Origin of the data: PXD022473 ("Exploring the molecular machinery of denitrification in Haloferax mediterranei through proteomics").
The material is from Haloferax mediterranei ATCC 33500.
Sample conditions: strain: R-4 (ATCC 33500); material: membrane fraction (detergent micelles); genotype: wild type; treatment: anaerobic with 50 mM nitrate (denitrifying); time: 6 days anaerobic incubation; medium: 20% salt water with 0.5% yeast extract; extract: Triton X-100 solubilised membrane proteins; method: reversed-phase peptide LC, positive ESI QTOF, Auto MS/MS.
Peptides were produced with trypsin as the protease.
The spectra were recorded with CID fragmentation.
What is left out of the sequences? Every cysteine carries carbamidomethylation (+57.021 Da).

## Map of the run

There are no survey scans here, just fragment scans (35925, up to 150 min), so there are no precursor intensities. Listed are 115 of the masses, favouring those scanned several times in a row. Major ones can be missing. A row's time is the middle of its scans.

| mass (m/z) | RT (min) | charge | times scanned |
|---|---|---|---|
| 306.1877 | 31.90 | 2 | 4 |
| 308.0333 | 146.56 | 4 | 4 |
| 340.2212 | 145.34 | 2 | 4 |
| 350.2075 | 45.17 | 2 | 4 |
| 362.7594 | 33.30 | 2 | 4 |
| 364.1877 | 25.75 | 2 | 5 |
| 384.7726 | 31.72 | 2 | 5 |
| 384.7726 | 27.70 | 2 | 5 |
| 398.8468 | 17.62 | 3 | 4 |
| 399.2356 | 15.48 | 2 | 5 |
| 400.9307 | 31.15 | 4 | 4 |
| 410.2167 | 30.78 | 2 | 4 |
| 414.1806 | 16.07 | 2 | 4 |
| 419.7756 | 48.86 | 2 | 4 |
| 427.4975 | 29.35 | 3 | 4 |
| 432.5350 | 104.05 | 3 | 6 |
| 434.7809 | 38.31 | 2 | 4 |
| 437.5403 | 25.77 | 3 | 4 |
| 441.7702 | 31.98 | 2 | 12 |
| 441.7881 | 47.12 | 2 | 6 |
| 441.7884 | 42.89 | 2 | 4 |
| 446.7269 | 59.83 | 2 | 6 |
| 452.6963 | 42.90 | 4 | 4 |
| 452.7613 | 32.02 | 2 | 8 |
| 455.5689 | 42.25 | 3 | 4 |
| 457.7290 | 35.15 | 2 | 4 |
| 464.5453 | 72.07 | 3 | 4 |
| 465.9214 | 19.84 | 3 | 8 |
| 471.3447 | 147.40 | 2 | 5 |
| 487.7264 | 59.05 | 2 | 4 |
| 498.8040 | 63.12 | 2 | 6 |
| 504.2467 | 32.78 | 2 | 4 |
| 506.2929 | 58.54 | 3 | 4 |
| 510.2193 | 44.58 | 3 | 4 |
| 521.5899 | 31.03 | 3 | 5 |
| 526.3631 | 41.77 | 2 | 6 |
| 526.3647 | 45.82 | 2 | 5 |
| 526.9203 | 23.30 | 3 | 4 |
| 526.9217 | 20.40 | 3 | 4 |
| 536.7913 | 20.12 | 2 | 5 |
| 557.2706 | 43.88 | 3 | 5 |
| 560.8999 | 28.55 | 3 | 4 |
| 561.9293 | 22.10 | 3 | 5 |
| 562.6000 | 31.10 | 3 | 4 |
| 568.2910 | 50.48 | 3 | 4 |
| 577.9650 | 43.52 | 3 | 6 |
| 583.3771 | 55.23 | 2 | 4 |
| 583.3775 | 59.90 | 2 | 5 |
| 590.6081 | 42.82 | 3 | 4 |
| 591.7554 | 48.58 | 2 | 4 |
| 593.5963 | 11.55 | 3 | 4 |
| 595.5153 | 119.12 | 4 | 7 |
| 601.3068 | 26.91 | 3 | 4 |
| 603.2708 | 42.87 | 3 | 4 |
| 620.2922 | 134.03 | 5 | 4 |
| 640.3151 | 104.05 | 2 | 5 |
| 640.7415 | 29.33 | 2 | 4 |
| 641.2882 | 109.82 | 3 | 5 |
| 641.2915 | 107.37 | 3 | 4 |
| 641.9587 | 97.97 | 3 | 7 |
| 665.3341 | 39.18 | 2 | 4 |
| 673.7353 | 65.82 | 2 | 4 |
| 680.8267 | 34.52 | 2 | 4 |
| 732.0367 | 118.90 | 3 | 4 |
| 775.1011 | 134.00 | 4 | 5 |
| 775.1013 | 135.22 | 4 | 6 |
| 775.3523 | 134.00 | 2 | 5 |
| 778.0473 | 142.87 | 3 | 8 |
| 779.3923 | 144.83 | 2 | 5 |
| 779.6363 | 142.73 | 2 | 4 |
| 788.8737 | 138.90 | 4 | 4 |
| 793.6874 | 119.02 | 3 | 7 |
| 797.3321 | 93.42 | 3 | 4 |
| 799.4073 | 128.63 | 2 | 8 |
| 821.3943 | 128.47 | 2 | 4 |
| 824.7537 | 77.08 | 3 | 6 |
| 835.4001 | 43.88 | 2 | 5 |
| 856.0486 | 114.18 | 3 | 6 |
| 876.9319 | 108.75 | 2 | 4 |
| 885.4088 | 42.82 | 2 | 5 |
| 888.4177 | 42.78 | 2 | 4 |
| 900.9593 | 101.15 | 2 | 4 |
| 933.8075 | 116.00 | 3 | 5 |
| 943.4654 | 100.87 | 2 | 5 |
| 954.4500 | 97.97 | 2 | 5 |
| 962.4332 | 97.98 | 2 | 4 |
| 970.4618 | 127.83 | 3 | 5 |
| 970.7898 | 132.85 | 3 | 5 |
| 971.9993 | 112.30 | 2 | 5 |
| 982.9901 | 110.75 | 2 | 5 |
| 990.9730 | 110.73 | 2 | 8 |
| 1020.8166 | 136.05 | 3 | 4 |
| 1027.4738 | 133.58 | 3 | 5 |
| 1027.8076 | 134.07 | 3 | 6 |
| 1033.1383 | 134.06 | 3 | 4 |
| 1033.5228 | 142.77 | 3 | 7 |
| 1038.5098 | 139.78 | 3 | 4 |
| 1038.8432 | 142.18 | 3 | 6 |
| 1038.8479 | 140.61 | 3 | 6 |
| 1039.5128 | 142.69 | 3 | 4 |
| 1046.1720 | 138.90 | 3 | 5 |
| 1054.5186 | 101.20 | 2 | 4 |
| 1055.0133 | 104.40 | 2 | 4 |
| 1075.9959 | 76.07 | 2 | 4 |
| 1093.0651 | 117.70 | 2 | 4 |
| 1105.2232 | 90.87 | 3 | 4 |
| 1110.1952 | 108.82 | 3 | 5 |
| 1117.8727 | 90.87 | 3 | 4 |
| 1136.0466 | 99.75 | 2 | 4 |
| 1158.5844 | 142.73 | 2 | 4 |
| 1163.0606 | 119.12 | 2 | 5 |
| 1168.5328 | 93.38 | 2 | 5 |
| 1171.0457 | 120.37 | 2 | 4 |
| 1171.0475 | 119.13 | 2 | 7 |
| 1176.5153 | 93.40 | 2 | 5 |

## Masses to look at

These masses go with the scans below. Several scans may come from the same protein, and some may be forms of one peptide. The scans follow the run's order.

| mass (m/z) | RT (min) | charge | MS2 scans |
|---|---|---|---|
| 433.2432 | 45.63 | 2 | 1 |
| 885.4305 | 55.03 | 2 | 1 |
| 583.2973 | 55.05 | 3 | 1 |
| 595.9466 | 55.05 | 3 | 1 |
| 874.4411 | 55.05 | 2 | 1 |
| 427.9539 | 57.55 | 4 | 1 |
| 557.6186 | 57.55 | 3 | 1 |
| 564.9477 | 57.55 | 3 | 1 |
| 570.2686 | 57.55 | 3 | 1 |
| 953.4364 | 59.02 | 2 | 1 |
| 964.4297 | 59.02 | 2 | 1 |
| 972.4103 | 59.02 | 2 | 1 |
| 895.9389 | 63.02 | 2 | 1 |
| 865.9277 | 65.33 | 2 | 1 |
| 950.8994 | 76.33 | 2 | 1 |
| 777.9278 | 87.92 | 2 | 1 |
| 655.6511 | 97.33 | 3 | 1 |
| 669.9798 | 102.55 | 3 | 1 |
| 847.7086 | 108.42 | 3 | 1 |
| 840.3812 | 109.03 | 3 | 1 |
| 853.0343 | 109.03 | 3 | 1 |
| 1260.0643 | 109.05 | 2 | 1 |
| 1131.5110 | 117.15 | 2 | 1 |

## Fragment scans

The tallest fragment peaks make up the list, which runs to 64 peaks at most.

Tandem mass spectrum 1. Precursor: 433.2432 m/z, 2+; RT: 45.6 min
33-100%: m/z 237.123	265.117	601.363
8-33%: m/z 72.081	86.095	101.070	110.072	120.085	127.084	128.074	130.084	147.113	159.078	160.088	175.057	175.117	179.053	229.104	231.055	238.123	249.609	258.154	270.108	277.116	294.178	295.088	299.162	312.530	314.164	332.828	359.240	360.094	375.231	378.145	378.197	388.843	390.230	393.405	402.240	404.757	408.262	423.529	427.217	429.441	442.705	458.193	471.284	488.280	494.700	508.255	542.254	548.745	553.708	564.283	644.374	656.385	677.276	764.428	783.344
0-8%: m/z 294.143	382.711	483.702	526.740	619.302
Interpreted peaks:
86.10: imm. L/I
175.12: y(1)
237.12: a(2)
265.12: b(2)
359.24: y(3)
378.20: b(3)
382.71: y(6)++
488.28: y(4)
601.36: y(5)
764.43: y(6)
Proposed peptide: TYLEALR [strong, 95%]

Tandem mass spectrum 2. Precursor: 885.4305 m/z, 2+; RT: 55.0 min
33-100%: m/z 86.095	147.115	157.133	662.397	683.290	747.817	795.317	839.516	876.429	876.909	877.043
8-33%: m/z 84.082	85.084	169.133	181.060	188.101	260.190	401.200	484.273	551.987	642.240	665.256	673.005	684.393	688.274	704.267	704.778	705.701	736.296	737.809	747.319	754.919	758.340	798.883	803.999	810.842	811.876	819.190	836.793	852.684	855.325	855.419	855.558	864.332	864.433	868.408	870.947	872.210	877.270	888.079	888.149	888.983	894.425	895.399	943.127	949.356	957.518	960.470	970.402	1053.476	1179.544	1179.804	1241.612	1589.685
Interpreted peaks: none
Proposed peptide: unknown

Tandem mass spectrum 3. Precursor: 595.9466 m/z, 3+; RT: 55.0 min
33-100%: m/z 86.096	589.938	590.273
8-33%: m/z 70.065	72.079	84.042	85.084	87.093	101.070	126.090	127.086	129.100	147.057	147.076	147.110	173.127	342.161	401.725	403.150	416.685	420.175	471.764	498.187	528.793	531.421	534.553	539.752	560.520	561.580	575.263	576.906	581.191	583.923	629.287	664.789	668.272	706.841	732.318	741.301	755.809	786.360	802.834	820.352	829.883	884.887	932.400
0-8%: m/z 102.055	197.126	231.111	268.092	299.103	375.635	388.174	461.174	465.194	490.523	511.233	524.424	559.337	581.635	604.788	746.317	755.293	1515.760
Interpreted peaks: none
Proposed peptide: no peptide assigned

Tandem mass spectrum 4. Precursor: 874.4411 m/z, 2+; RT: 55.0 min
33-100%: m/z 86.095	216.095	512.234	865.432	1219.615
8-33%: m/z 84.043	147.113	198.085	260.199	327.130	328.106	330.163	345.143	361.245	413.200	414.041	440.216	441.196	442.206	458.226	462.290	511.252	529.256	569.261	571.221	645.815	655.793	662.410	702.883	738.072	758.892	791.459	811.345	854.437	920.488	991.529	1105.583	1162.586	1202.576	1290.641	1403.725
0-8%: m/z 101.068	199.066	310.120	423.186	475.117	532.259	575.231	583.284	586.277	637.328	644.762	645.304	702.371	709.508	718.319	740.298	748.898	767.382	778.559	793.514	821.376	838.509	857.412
Interpreted peaks:
84.04: imm. E-H2O
86.10: imm. L/I
147.11: y(1)
198.09: b(2)-H2O
216.10: b(2)
260.20: y(2)
327.13: b(3)-H2O
330.16: SEL internal
345.14: b(3)
361.25: y(3)
440.22: b(4)-H2O
441.20: b(4)-NH3
458.23: b(4)
462.29: y(4)
511.25: b(5)-H2O
512.23: b(5)-NH3
529.26: b(5)
569.26: b(6)-NH3
586.28: b(6)
637.33: y(13)-NH3++
662.41: y(6)
702.37: y(14)++
791.46: y(7)
811.35: b(9)-NH3
865.43: precursor-H2O++
920.49: y(8)
991.53: y(9)
1105.58: y(10)
1162.59: y(11)
1202.58: y(12)-NH3
1219.62: y(12)
1290.64: y(13)
1403.73: y(14)
Proposed peptide: QSELAGGNAEESLTTLK [very strong, 99%]

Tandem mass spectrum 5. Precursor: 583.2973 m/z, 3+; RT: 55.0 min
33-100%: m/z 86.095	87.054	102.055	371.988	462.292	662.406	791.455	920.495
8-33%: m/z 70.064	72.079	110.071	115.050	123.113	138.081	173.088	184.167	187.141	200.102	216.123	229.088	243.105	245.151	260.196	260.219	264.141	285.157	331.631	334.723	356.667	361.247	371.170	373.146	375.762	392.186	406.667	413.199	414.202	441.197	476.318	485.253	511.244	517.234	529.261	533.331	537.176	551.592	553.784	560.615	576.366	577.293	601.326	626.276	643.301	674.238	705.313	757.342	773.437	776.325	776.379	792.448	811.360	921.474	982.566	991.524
Same neutral mass as scan 4, in a different charge state and at about the same time. Shared peaks include scan 4's b(5), y(2), y(3), y(4), y(6), y(7), y(8) and y(9).
Interpreted peaks:
86.10: imm. L/I
87.05: imm. N
102.06: imm. E
260.20: y(2)
361.25: y(3)
441.20: b(4)-NH3
462.29: y(4)
511.24: b(5)-H2O
529.26: b(5)
577.29: precursor-H2O+++
626.28: b(7)-NH3
643.30: b(7)
662.41: y(6)
757.34: b(8)
773.44: y(7)-H2O
791.46: y(7)
811.36: b(9)-NH3
920.50: y(8)
991.52: y(9)
Proposed peptide: QSELAGGNAEESLTTLK [very strong, 99%]

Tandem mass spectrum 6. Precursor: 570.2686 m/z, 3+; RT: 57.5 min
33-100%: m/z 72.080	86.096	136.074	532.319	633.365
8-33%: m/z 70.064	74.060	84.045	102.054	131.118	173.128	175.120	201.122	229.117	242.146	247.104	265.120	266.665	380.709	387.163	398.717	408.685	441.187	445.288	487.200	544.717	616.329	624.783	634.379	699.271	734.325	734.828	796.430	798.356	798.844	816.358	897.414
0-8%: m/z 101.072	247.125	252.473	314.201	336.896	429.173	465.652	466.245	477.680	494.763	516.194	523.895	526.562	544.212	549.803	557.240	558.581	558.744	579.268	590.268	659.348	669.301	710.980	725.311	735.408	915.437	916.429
Interpreted peaks: none
Proposed peptide: no peptide assigned

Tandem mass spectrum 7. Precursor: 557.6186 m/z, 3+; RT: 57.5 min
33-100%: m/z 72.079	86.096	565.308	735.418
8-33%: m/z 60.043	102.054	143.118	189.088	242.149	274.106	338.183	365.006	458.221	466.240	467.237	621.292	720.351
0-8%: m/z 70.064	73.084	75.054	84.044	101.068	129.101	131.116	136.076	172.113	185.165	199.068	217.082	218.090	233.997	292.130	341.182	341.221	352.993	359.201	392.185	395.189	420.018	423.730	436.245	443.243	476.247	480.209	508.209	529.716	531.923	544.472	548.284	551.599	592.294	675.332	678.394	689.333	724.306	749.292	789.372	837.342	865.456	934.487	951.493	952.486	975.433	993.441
Interpreted peaks:
72.08: imm. V
73.08: imm. V 13C
84.04: imm. E-H2O
86.10: imm. L/I
102.05: imm. E
136.08: imm. Y
189.09: SE-CO internal
217.08: SE internal
242.15: b(2)
292.13: QY internal
338.18: y(2)
341.22: IVQ internal
423.73: y(7)-H2O++
458.22: b(4)
466.24: y(3)
467.24: y(8)-H2O++
476.25: y(8)++
548.28: y(4)-NH3
565.31: y(4)
621.29: b(5)
678.39: y(5)
720.35: b(6)
735.42: y(6)
789.37: b(7)-H2O
951.49: y(8)
975.43: b(9)-H2O
993.44: b(9)
Proposed peptide: LQSEYVSEGIVQYR [very strong, 99%]

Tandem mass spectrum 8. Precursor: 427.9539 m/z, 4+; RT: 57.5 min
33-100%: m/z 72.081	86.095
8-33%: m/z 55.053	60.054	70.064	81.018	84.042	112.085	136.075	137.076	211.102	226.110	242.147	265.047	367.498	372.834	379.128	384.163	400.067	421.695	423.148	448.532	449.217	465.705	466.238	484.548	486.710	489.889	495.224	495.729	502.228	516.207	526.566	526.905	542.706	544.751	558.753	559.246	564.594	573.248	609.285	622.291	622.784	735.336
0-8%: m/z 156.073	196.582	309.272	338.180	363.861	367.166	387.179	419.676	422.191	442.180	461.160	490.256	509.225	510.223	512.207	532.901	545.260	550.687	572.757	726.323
Interpreted peaks:
72.08: imm. V
86.10: imm. L/I
112.09: imm. R-NH3
136.08: imm. Y
242.15: b(2)
338.18: y(2)
449.22: y(3)-NH3
466.24: y(3)
486.71: y(8)-NH3++
495.22: y(8)++
495.73: y(8)++ 13C
544.75: y(9)++
Proposed peptide: LQSEYVSEGIVQYR, carrying a potassium ion in place of a proton (+37.956 Da) at an undetermined site [very weak, 35%]

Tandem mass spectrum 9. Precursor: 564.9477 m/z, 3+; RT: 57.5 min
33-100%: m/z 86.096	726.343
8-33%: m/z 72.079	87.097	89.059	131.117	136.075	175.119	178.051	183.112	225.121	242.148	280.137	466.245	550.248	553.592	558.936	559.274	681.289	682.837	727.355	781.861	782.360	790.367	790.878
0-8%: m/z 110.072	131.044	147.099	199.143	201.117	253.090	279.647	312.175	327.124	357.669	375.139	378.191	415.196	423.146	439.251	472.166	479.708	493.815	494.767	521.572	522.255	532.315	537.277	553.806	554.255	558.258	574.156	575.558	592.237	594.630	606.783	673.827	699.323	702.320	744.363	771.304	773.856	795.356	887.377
Interpreted peaks:
72.08: imm. V
86.10: imm. L/I
136.08: imm. Y
175.12: y(1)
225.12: b(2)-NH3
242.15: b(2)
466.25: y(3)
558.94: precursor-H2O+++
559.27: precursor-NH3+++
673.83: y(11)-H2O++
682.84: y(11)++
726.34: y(12)++
781.86: y(13)-NH3++
782.36: y(13)-NH3++ 13C
790.37: y(13)++
Proposed peptide: LQSEYVSEGIVQYR + a sodium ion in place of a proton (+21.982 Da) (site open) [very weak, 25%]

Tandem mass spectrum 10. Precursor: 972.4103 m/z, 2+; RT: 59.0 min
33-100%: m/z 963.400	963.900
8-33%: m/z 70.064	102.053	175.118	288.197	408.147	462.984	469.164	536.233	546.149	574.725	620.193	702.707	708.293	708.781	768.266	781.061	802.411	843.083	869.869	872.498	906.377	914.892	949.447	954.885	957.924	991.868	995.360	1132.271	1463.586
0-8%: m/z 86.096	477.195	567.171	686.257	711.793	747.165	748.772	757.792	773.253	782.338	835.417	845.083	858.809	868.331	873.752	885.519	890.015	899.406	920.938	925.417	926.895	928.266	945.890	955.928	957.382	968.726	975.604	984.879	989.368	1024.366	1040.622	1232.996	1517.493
Interpreted peaks:
86.10: imm. L/I
102.05: imm. E
175.12: y(1)
567.17: b(5)
620.19: b(6)-H2O
949.45: y(10)
963.40: precursor-H2O++
963.90: precursor-NH3++
995.36: b(9)
Proposed peptide: DLANDAELDGCSVAAAASR and a calcium ion in place of two protons (+37.947 Da), position not fixed by the fragments [very weak, 35%]

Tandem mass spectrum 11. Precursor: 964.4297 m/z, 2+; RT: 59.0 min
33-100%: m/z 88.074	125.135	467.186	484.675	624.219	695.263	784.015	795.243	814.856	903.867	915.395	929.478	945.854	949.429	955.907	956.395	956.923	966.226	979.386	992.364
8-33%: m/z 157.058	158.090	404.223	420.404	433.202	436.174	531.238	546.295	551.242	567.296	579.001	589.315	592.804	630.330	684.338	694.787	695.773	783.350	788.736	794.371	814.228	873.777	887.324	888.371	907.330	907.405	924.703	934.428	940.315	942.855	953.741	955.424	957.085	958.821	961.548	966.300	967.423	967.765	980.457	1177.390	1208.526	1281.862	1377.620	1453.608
Interpreted peaks:
158.09: y(1)-NH3
404.22: y(4)
436.17: b(4)
546.30: y(6)
949.43: y(10)
955.42: precursor-H2O++
955.91: precursor-NH3++
979.39: b(9)
1377.62: y(14)
1453.61: b(14)
Proposed peptide: DLANDAELDGCSVAAAASR with a sodium ion in place of a proton (+21.982 Da) (unlocalised) [weak, 40%]

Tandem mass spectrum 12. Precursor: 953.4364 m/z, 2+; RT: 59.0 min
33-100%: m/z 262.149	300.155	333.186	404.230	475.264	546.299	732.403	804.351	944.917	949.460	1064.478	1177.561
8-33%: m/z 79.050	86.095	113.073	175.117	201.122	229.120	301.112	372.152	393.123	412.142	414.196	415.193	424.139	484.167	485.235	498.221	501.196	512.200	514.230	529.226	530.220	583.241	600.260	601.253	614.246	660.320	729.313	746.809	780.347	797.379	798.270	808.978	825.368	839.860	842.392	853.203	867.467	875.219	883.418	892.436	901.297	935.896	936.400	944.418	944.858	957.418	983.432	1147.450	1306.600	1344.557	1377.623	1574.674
Interpreted peaks:
86.10: imm. L/I
175.12: y(1)
201.12: a(2)
229.12: b(2)
262.15: y(2)
300.16: b(3)
301.11: AND internal
333.19: y(3)
372.15: ANDA internal
404.23: y(4)
414.20: b(4)
475.26: y(5)
512.20: b(5)-NH3
529.23: b(5)
546.30: y(6)
583.24: b(6)-NH3
600.26: b(6)
729.31: b(7)
732.40: y(8)
825.37: b(8)-NH3
842.39: b(8)
892.44: y(9)
944.42: precursor-H2O++
944.92: precursor-NH3++
949.46: y(10)
957.42: b(9)
1064.48: y(11)
1177.56: y(12)
1306.60: y(13)
1377.62: y(14)
Proposed peptide: DLANDAELDGCSVAAAASR [very strong, 99%]

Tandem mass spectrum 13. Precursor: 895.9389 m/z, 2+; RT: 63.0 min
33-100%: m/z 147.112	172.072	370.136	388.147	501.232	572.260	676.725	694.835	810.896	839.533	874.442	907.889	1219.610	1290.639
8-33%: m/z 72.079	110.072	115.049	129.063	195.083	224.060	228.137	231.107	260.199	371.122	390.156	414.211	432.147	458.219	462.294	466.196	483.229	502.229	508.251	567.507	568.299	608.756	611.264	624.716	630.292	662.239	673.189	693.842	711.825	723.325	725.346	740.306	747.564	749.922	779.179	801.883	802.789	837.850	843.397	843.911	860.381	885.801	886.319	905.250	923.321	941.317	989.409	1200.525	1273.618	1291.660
Interpreted peaks:
147.11: y(1)
172.07: b(1)
231.11: a(2)
260.20: y(2)
370.14: b(3)-H2O
371.12: b(3)-NH3
388.15: b(3)
462.29: y(4)
483.23: b(4)-H2O
501.23: b(4)
572.26: b(5)
801.88: y(16)-NH3++
1219.61: y(12)
1273.62: y(13)-NH3
1290.64: y(13)
Proposed peptide: (carb)-QSELAGGNAEESLTTLK [weak, 40%]

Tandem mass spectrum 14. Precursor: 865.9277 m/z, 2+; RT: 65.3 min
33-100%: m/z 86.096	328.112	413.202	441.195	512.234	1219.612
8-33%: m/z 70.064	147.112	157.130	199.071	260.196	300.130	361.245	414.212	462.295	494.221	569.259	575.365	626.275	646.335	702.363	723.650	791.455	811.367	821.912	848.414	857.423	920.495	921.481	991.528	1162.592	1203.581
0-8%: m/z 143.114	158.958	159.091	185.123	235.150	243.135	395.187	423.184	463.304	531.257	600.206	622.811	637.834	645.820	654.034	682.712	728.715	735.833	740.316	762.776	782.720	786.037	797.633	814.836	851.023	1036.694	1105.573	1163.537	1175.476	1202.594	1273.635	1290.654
Compared with scan 4, the neutral mass is about 17.03 Da lighter. The peaks in common include that scan's y(7), y(8), y(9), y(10), y(11), y(12), y(13) and y(14)++. Moved by the same mass: that scan's b(2) to 199.07, b(3) to 328.11, b(4) to 441.20, b(5) to 512.23, b(6) to 569.26.
Interpreted peaks:
86.10: imm. L/I
147.11: y(1)
199.07: b(2)
243.14: EL internal
260.20: y(2)
300.13: AGGN internal
328.11: b(3)
361.25: y(3)
413.20: a(4)
423.18: b(4)-H2O
441.20: b(4)
462.30: y(4)
494.22: b(5)-H2O
512.23: b(5)
569.26: b(6)
626.28: b(7)
645.82: y(13)++
702.36: y(14)++
740.32: b(8)
791.46: y(7)
811.37: b(9)
857.42: precursor-NH3++
920.50: y(8)
991.53: y(9)
1105.57: y(10)
1162.59: y(11)
1202.59: y(12)-NH3
1219.61: y(12)
1273.64: y(13)-NH3
1290.65: y(13)
Proposed peptide: (pyro)-QSELAGGNAEESLTTLK [very strong, 99%]

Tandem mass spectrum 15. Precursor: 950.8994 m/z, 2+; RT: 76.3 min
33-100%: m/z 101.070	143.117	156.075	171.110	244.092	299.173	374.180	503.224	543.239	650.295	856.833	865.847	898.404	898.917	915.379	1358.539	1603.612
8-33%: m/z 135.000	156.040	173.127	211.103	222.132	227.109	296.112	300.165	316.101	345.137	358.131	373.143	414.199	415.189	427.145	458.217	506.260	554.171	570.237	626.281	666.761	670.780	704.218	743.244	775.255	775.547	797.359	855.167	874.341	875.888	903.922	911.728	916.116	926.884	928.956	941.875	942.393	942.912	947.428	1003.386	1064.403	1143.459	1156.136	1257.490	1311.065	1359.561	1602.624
Interpreted peaks:
101.07: imm. Q
143.12: a(2)
156.08: y(1)
171.11: b(2)
244.09: QD internal
299.17: b(3)
374.18: y(3)
414.20: b(4)
503.22: y(4)
543.24: b(5)
626.28: b(6)-H2O
650.30: y(5)
670.78: y(11)-H2O++
797.36: y(6)
856.83: y(14)-H2O++
865.85: y(14)++
874.34: b(8)
898.40: y(7)
915.38: y(15)++
941.88: precursor-H2O++
942.39: precursor-NH3++
1003.39: b(9)
1257.49: y(10)
1358.54: y(11)
1602.62: y(13)
Proposed peptide: AVQDETDDETFFEFAH [very strong, 99%]

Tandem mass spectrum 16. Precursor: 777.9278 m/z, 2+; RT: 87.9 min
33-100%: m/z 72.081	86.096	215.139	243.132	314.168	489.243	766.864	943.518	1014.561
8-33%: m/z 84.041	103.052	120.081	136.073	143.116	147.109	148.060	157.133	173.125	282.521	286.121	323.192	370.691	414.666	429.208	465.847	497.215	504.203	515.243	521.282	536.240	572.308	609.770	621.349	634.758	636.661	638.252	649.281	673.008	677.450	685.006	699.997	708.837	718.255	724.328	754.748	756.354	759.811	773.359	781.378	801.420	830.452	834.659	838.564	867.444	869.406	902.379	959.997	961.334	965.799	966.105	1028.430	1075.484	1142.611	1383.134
Interpreted peaks:
72.08: imm. V
86.10: imm. L/I
215.14: a(2)
243.13: b(2)
314.17: b(3)
489.24: y(4)
621.35: y(11)++
830.45: y(7)
943.52: y(8)
1014.56: y(9)
1142.61: y(10)
Proposed peptide: ELAVQALELVANER [very strong, 98%]

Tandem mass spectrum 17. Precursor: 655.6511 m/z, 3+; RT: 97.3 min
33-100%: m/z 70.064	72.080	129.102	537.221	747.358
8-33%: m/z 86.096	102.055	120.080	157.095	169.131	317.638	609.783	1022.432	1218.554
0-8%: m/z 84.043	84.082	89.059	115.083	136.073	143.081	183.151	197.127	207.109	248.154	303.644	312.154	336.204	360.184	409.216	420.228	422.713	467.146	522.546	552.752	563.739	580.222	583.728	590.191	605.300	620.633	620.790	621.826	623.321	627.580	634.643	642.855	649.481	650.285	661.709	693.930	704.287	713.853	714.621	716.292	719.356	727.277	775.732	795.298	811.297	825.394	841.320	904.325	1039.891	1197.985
Interpreted peaks:
70.06: imm. P
72.08: imm. V
84.08: imm. K-NH3
86.10: imm. L/I
120.08: imm. F
129.10: y(1)-H2O
197.13: PV internal
312.15: PVD internal
317.64: b(5)++
420.23: y(3)
422.71: b(7)++
537.22: b(4)
552.75: y(8)-NH3++
609.78: y(9)++
747.36: b(6)
1022.43: y(7)
1218.55: y(9)
Proposed peptide: HHDFPIPVDDWWSWK [strong, 90%]

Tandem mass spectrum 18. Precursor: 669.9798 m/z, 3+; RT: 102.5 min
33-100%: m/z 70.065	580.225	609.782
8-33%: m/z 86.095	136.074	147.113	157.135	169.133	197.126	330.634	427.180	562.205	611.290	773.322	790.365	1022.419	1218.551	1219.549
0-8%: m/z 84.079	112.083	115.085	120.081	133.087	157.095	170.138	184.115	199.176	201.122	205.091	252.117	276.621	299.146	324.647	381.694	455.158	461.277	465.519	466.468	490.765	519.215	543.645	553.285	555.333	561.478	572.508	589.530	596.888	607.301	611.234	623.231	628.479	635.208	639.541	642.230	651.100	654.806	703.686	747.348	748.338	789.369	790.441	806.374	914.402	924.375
Interpreted peaks: none
Proposed peptide: none found

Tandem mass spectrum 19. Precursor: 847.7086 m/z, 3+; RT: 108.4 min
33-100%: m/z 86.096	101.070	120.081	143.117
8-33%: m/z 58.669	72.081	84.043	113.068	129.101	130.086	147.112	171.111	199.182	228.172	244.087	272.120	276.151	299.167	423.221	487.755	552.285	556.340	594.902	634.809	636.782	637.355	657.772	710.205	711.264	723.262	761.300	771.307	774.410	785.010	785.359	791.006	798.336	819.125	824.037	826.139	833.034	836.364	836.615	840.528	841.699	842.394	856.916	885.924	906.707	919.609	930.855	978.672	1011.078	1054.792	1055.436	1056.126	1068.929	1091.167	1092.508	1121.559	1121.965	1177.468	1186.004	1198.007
Interpreted peaks:
72.08: imm. V
84.04: imm. E-H2O
86.10: imm. L/I
101.07: imm. Q
120.08: imm. F
129.10: y(1)-H2O
130.09: y(1)-NH3
143.12: a(2)
147.11: y(1)
171.11: b(2)
276.15: y(2)
299.17: b(3)
423.22: y(3)
487.76: y(8)-H2O++
552.29: y(9)-H2O++
634.81: y(10)++
637.36: y(5)
774.41: y(6)
791.01: y(19)+++
841.70: precursor-H2O+++
1055.44: y(17)-H2O++
1121.56: y(9)
1121.97: y(18)++
1177.47: y(19)-NH3++
1186.00: y(19)++
1198.01: b(20)++
Proposed peptide: AVQDETDDETFFEFAHTLFEK with a sodium ion in place of a proton (+21.982 Da) (unlocalised) [weak, 40%]

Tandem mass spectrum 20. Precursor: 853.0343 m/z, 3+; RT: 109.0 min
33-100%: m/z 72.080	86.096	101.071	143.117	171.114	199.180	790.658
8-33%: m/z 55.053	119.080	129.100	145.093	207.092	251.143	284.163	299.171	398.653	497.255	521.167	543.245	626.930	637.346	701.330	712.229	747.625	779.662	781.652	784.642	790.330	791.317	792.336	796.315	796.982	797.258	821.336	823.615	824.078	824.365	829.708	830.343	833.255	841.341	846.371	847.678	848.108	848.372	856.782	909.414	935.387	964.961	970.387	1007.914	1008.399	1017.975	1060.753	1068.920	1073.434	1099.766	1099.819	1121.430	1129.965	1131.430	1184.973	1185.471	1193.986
Interpreted peaks: none
Proposed peptide: none found

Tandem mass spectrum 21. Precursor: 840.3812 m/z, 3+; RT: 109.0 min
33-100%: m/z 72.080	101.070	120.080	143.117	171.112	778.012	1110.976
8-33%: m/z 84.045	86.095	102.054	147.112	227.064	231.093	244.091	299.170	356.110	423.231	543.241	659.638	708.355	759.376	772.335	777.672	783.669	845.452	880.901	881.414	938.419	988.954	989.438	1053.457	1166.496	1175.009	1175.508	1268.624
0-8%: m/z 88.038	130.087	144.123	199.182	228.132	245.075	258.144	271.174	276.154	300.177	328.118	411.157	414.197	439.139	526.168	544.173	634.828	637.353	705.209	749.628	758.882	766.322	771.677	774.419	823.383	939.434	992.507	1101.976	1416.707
Compared with scan 15, the neutral mass is about 618.34 Da heavier. Recurring here: that scan's b(2), b(3), b(4) and b(5). Moved by the same mass, divided by the ion's charge: that scan's y(1) to 774.42 (y(6) here), y(3) to 992.51 (y(8) here), y(5) to 1268.62 (y(10) here), y(14)++ to 1175.01 (y(19)++ here).
Interpreted peaks:
72.08: imm. V
84.05: imm. E-H2O
86.10: imm. L/I
88.04: imm. D
101.07: imm. Q
102.05: imm. E
120.08: imm. F
130.09: y(1)-NH3
143.12: a(2)
147.11: y(1)
171.11: b(2)
227.06: DE-H2O internal
228.13: VQ internal
244.09: QD internal
245.08: DE internal
258.14: y(2)-H2O
271.17: a(3)
276.15: y(2)
299.17: b(3)
414.20: b(4)
423.23: y(3)
543.24: b(5)
634.83: y(10)++
637.35: y(5)
708.36: y(11)++
758.88: y(12)++
774.42: y(6)
823.38: y(13)++
845.45: y(7)
880.90: y(14)++
938.42: y(15)++
988.95: y(16)++
992.51: y(8)
1053.46: y(17)++
1101.98: y(18)-H2O++
1110.98: y(18)++
1166.50: y(19)-NH3++
1175.01: y(19)++
1175.51: y(19)++ 13C
1268.62: y(10)
Proposed peptide: AVQDETDDETFFEFAHTLFEK [very strong, 99%]

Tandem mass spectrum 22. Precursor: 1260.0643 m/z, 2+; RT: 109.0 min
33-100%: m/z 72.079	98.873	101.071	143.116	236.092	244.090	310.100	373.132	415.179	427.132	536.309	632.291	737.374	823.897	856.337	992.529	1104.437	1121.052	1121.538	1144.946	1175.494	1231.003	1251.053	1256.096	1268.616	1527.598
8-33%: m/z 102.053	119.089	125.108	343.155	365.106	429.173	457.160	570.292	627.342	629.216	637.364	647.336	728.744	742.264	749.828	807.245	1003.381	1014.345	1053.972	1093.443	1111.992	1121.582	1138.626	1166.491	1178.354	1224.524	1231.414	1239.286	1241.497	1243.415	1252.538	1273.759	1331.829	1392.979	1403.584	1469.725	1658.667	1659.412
The same neutral mass as scan 21, in a different charge state and at about the same time. The peaks in common include that scan's y(5), y(8) and y(10).
Interpreted peaks:
72.08: imm. V
101.07: imm. Q
143.12: a(2)
536.31: y(4)
637.36: y(5)
856.34: b(8)-H2O
992.53: y(8)
1003.38: b(9)
1104.44: b(10)
1121.58: y(9)
1166.49: y(19)-NH3++
1224.52: y(20)++
1251.05: precursor-H2O++
1268.62: y(10)
1527.60: b(13)
Proposed peptide: AVQDETDDETFFEFAHTLFEK [strong, 90%]

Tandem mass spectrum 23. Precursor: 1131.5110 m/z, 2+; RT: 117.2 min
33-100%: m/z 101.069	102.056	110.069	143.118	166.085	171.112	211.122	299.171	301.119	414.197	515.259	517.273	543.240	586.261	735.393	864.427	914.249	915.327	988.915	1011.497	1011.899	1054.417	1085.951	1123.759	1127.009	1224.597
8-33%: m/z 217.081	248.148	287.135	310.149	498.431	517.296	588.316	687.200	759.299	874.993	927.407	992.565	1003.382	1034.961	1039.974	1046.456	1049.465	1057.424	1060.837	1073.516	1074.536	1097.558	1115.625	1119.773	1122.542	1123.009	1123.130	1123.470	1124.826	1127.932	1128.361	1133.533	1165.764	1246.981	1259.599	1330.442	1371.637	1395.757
Against scan 21, the neutral mass is about 257.11 Da lighter. Recurring here: scan 21's b(2), b(3), b(4) and b(5). Shifted by that mass, divided by the ion's charge: that scan's y(8) to 735.39 (y(6) here), y(10) to 1011.50 (y(8) here), y(19)++ to 1046.46 (y(17)++ here).
Interpreted peaks:
101.07: imm. Q
102.06: imm. E
110.07: imm. H
143.12: a(2)
166.09: y(1)
171.11: b(2)
299.17: b(3)
310.15: AHT internal
414.20: b(4)
517.27: y(4)
543.24: b(5)
588.32: y(5)
735.39: y(6)
864.43: y(7)
1003.38: b(9)
1011.50: y(8)
1046.46: y(17)++
1259.60: y(10)
Proposed peptide: AVQDETDDETFFEFAHTLF [strong, 90%]

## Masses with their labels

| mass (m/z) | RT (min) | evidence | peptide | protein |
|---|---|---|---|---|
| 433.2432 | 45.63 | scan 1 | TYLEALR | Rpa-associated protein (I3R4G4) |
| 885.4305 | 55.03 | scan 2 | unassigned | - |
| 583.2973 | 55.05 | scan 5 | QSELAGGNAEESLTTLK | dsbG |
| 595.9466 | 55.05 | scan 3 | unassigned | - |
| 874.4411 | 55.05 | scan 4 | QSELAGGNAEESLTTLK | dsbG |
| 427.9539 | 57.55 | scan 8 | LQSEYVSEGIVQYR, carrying a potassium ion in place of a proton (+37.956 Da) at an undetermined site (only a guess) | dsbG, if the peptide is right |
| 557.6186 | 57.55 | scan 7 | LQSEYVSEGIVQYR | dsbG |
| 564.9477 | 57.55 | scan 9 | LQSEYVSEGIVQYR, carrying a sodium ion in place of a proton (+21.982 Da) at an undetermined site (only a guess) | dsbG, if the peptide is right |
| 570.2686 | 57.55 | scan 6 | unassigned | - |
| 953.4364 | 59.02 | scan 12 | DLANDAELDGCSVAAAASR | dsbG |
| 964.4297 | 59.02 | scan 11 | DLANDAELDGCSVAAAASR with a sodium ion in place of a proton (+21.982 Da); the site is not settled (only a guess) | dsbG, if the peptide is right |
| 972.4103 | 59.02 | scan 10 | DLANDAELDGCSVAAAASR with a calcium ion in place of two protons (+37.947 Da) (unlocalised) (only a guess) | dsbG, if the peptide is right |
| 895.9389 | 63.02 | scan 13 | (carb)-QSELAGGNAEESLTTLK (only a guess) | dsbG, if the peptide is right |
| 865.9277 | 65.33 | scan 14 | (pyro)-QSELAGGNAEESLTTLK | dsbG |
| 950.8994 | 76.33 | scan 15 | AVQDETDDETFFEFAH | dsbG |
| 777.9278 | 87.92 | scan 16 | ELAVQALELVANER | Rpa-associated protein (I3R4G4) |
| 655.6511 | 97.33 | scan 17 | HHDFPIPVDDWWSWK | dsbG |
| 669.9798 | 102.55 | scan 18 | unassigned | - |
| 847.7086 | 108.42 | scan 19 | AVQDETDDETFFEFAHTLFEK with a sodium ion in place of a proton (+21.982 Da) (unlocalised) (only a guess) | dsbG, if the peptide is right |
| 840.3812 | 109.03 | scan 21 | AVQDETDDETFFEFAHTLFEK | dsbG |
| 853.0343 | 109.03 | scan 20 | unassigned | - |
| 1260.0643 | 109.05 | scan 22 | AVQDETDDETFFEFAHTLFEK | dsbG |
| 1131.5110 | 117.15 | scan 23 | AVQDETDDETFFEFAHTLF | dsbG |

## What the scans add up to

- Scans 1 and 16: 2 peptides of Rpa-associated protein (HFX_1414, I3R4G4). These scans cover residues 197-217 of its 629 residues.
- Scans 4, 5, 7, 12, 14, 15, 17, 21, 22 and 23: 7 peptides of DsbA family protein (dsbG, I3R405). These scans cover residues 100-128 and 135-191 of its 239 residues. Scans 8, 9, 10, 11, 13 and 19 may belong here too.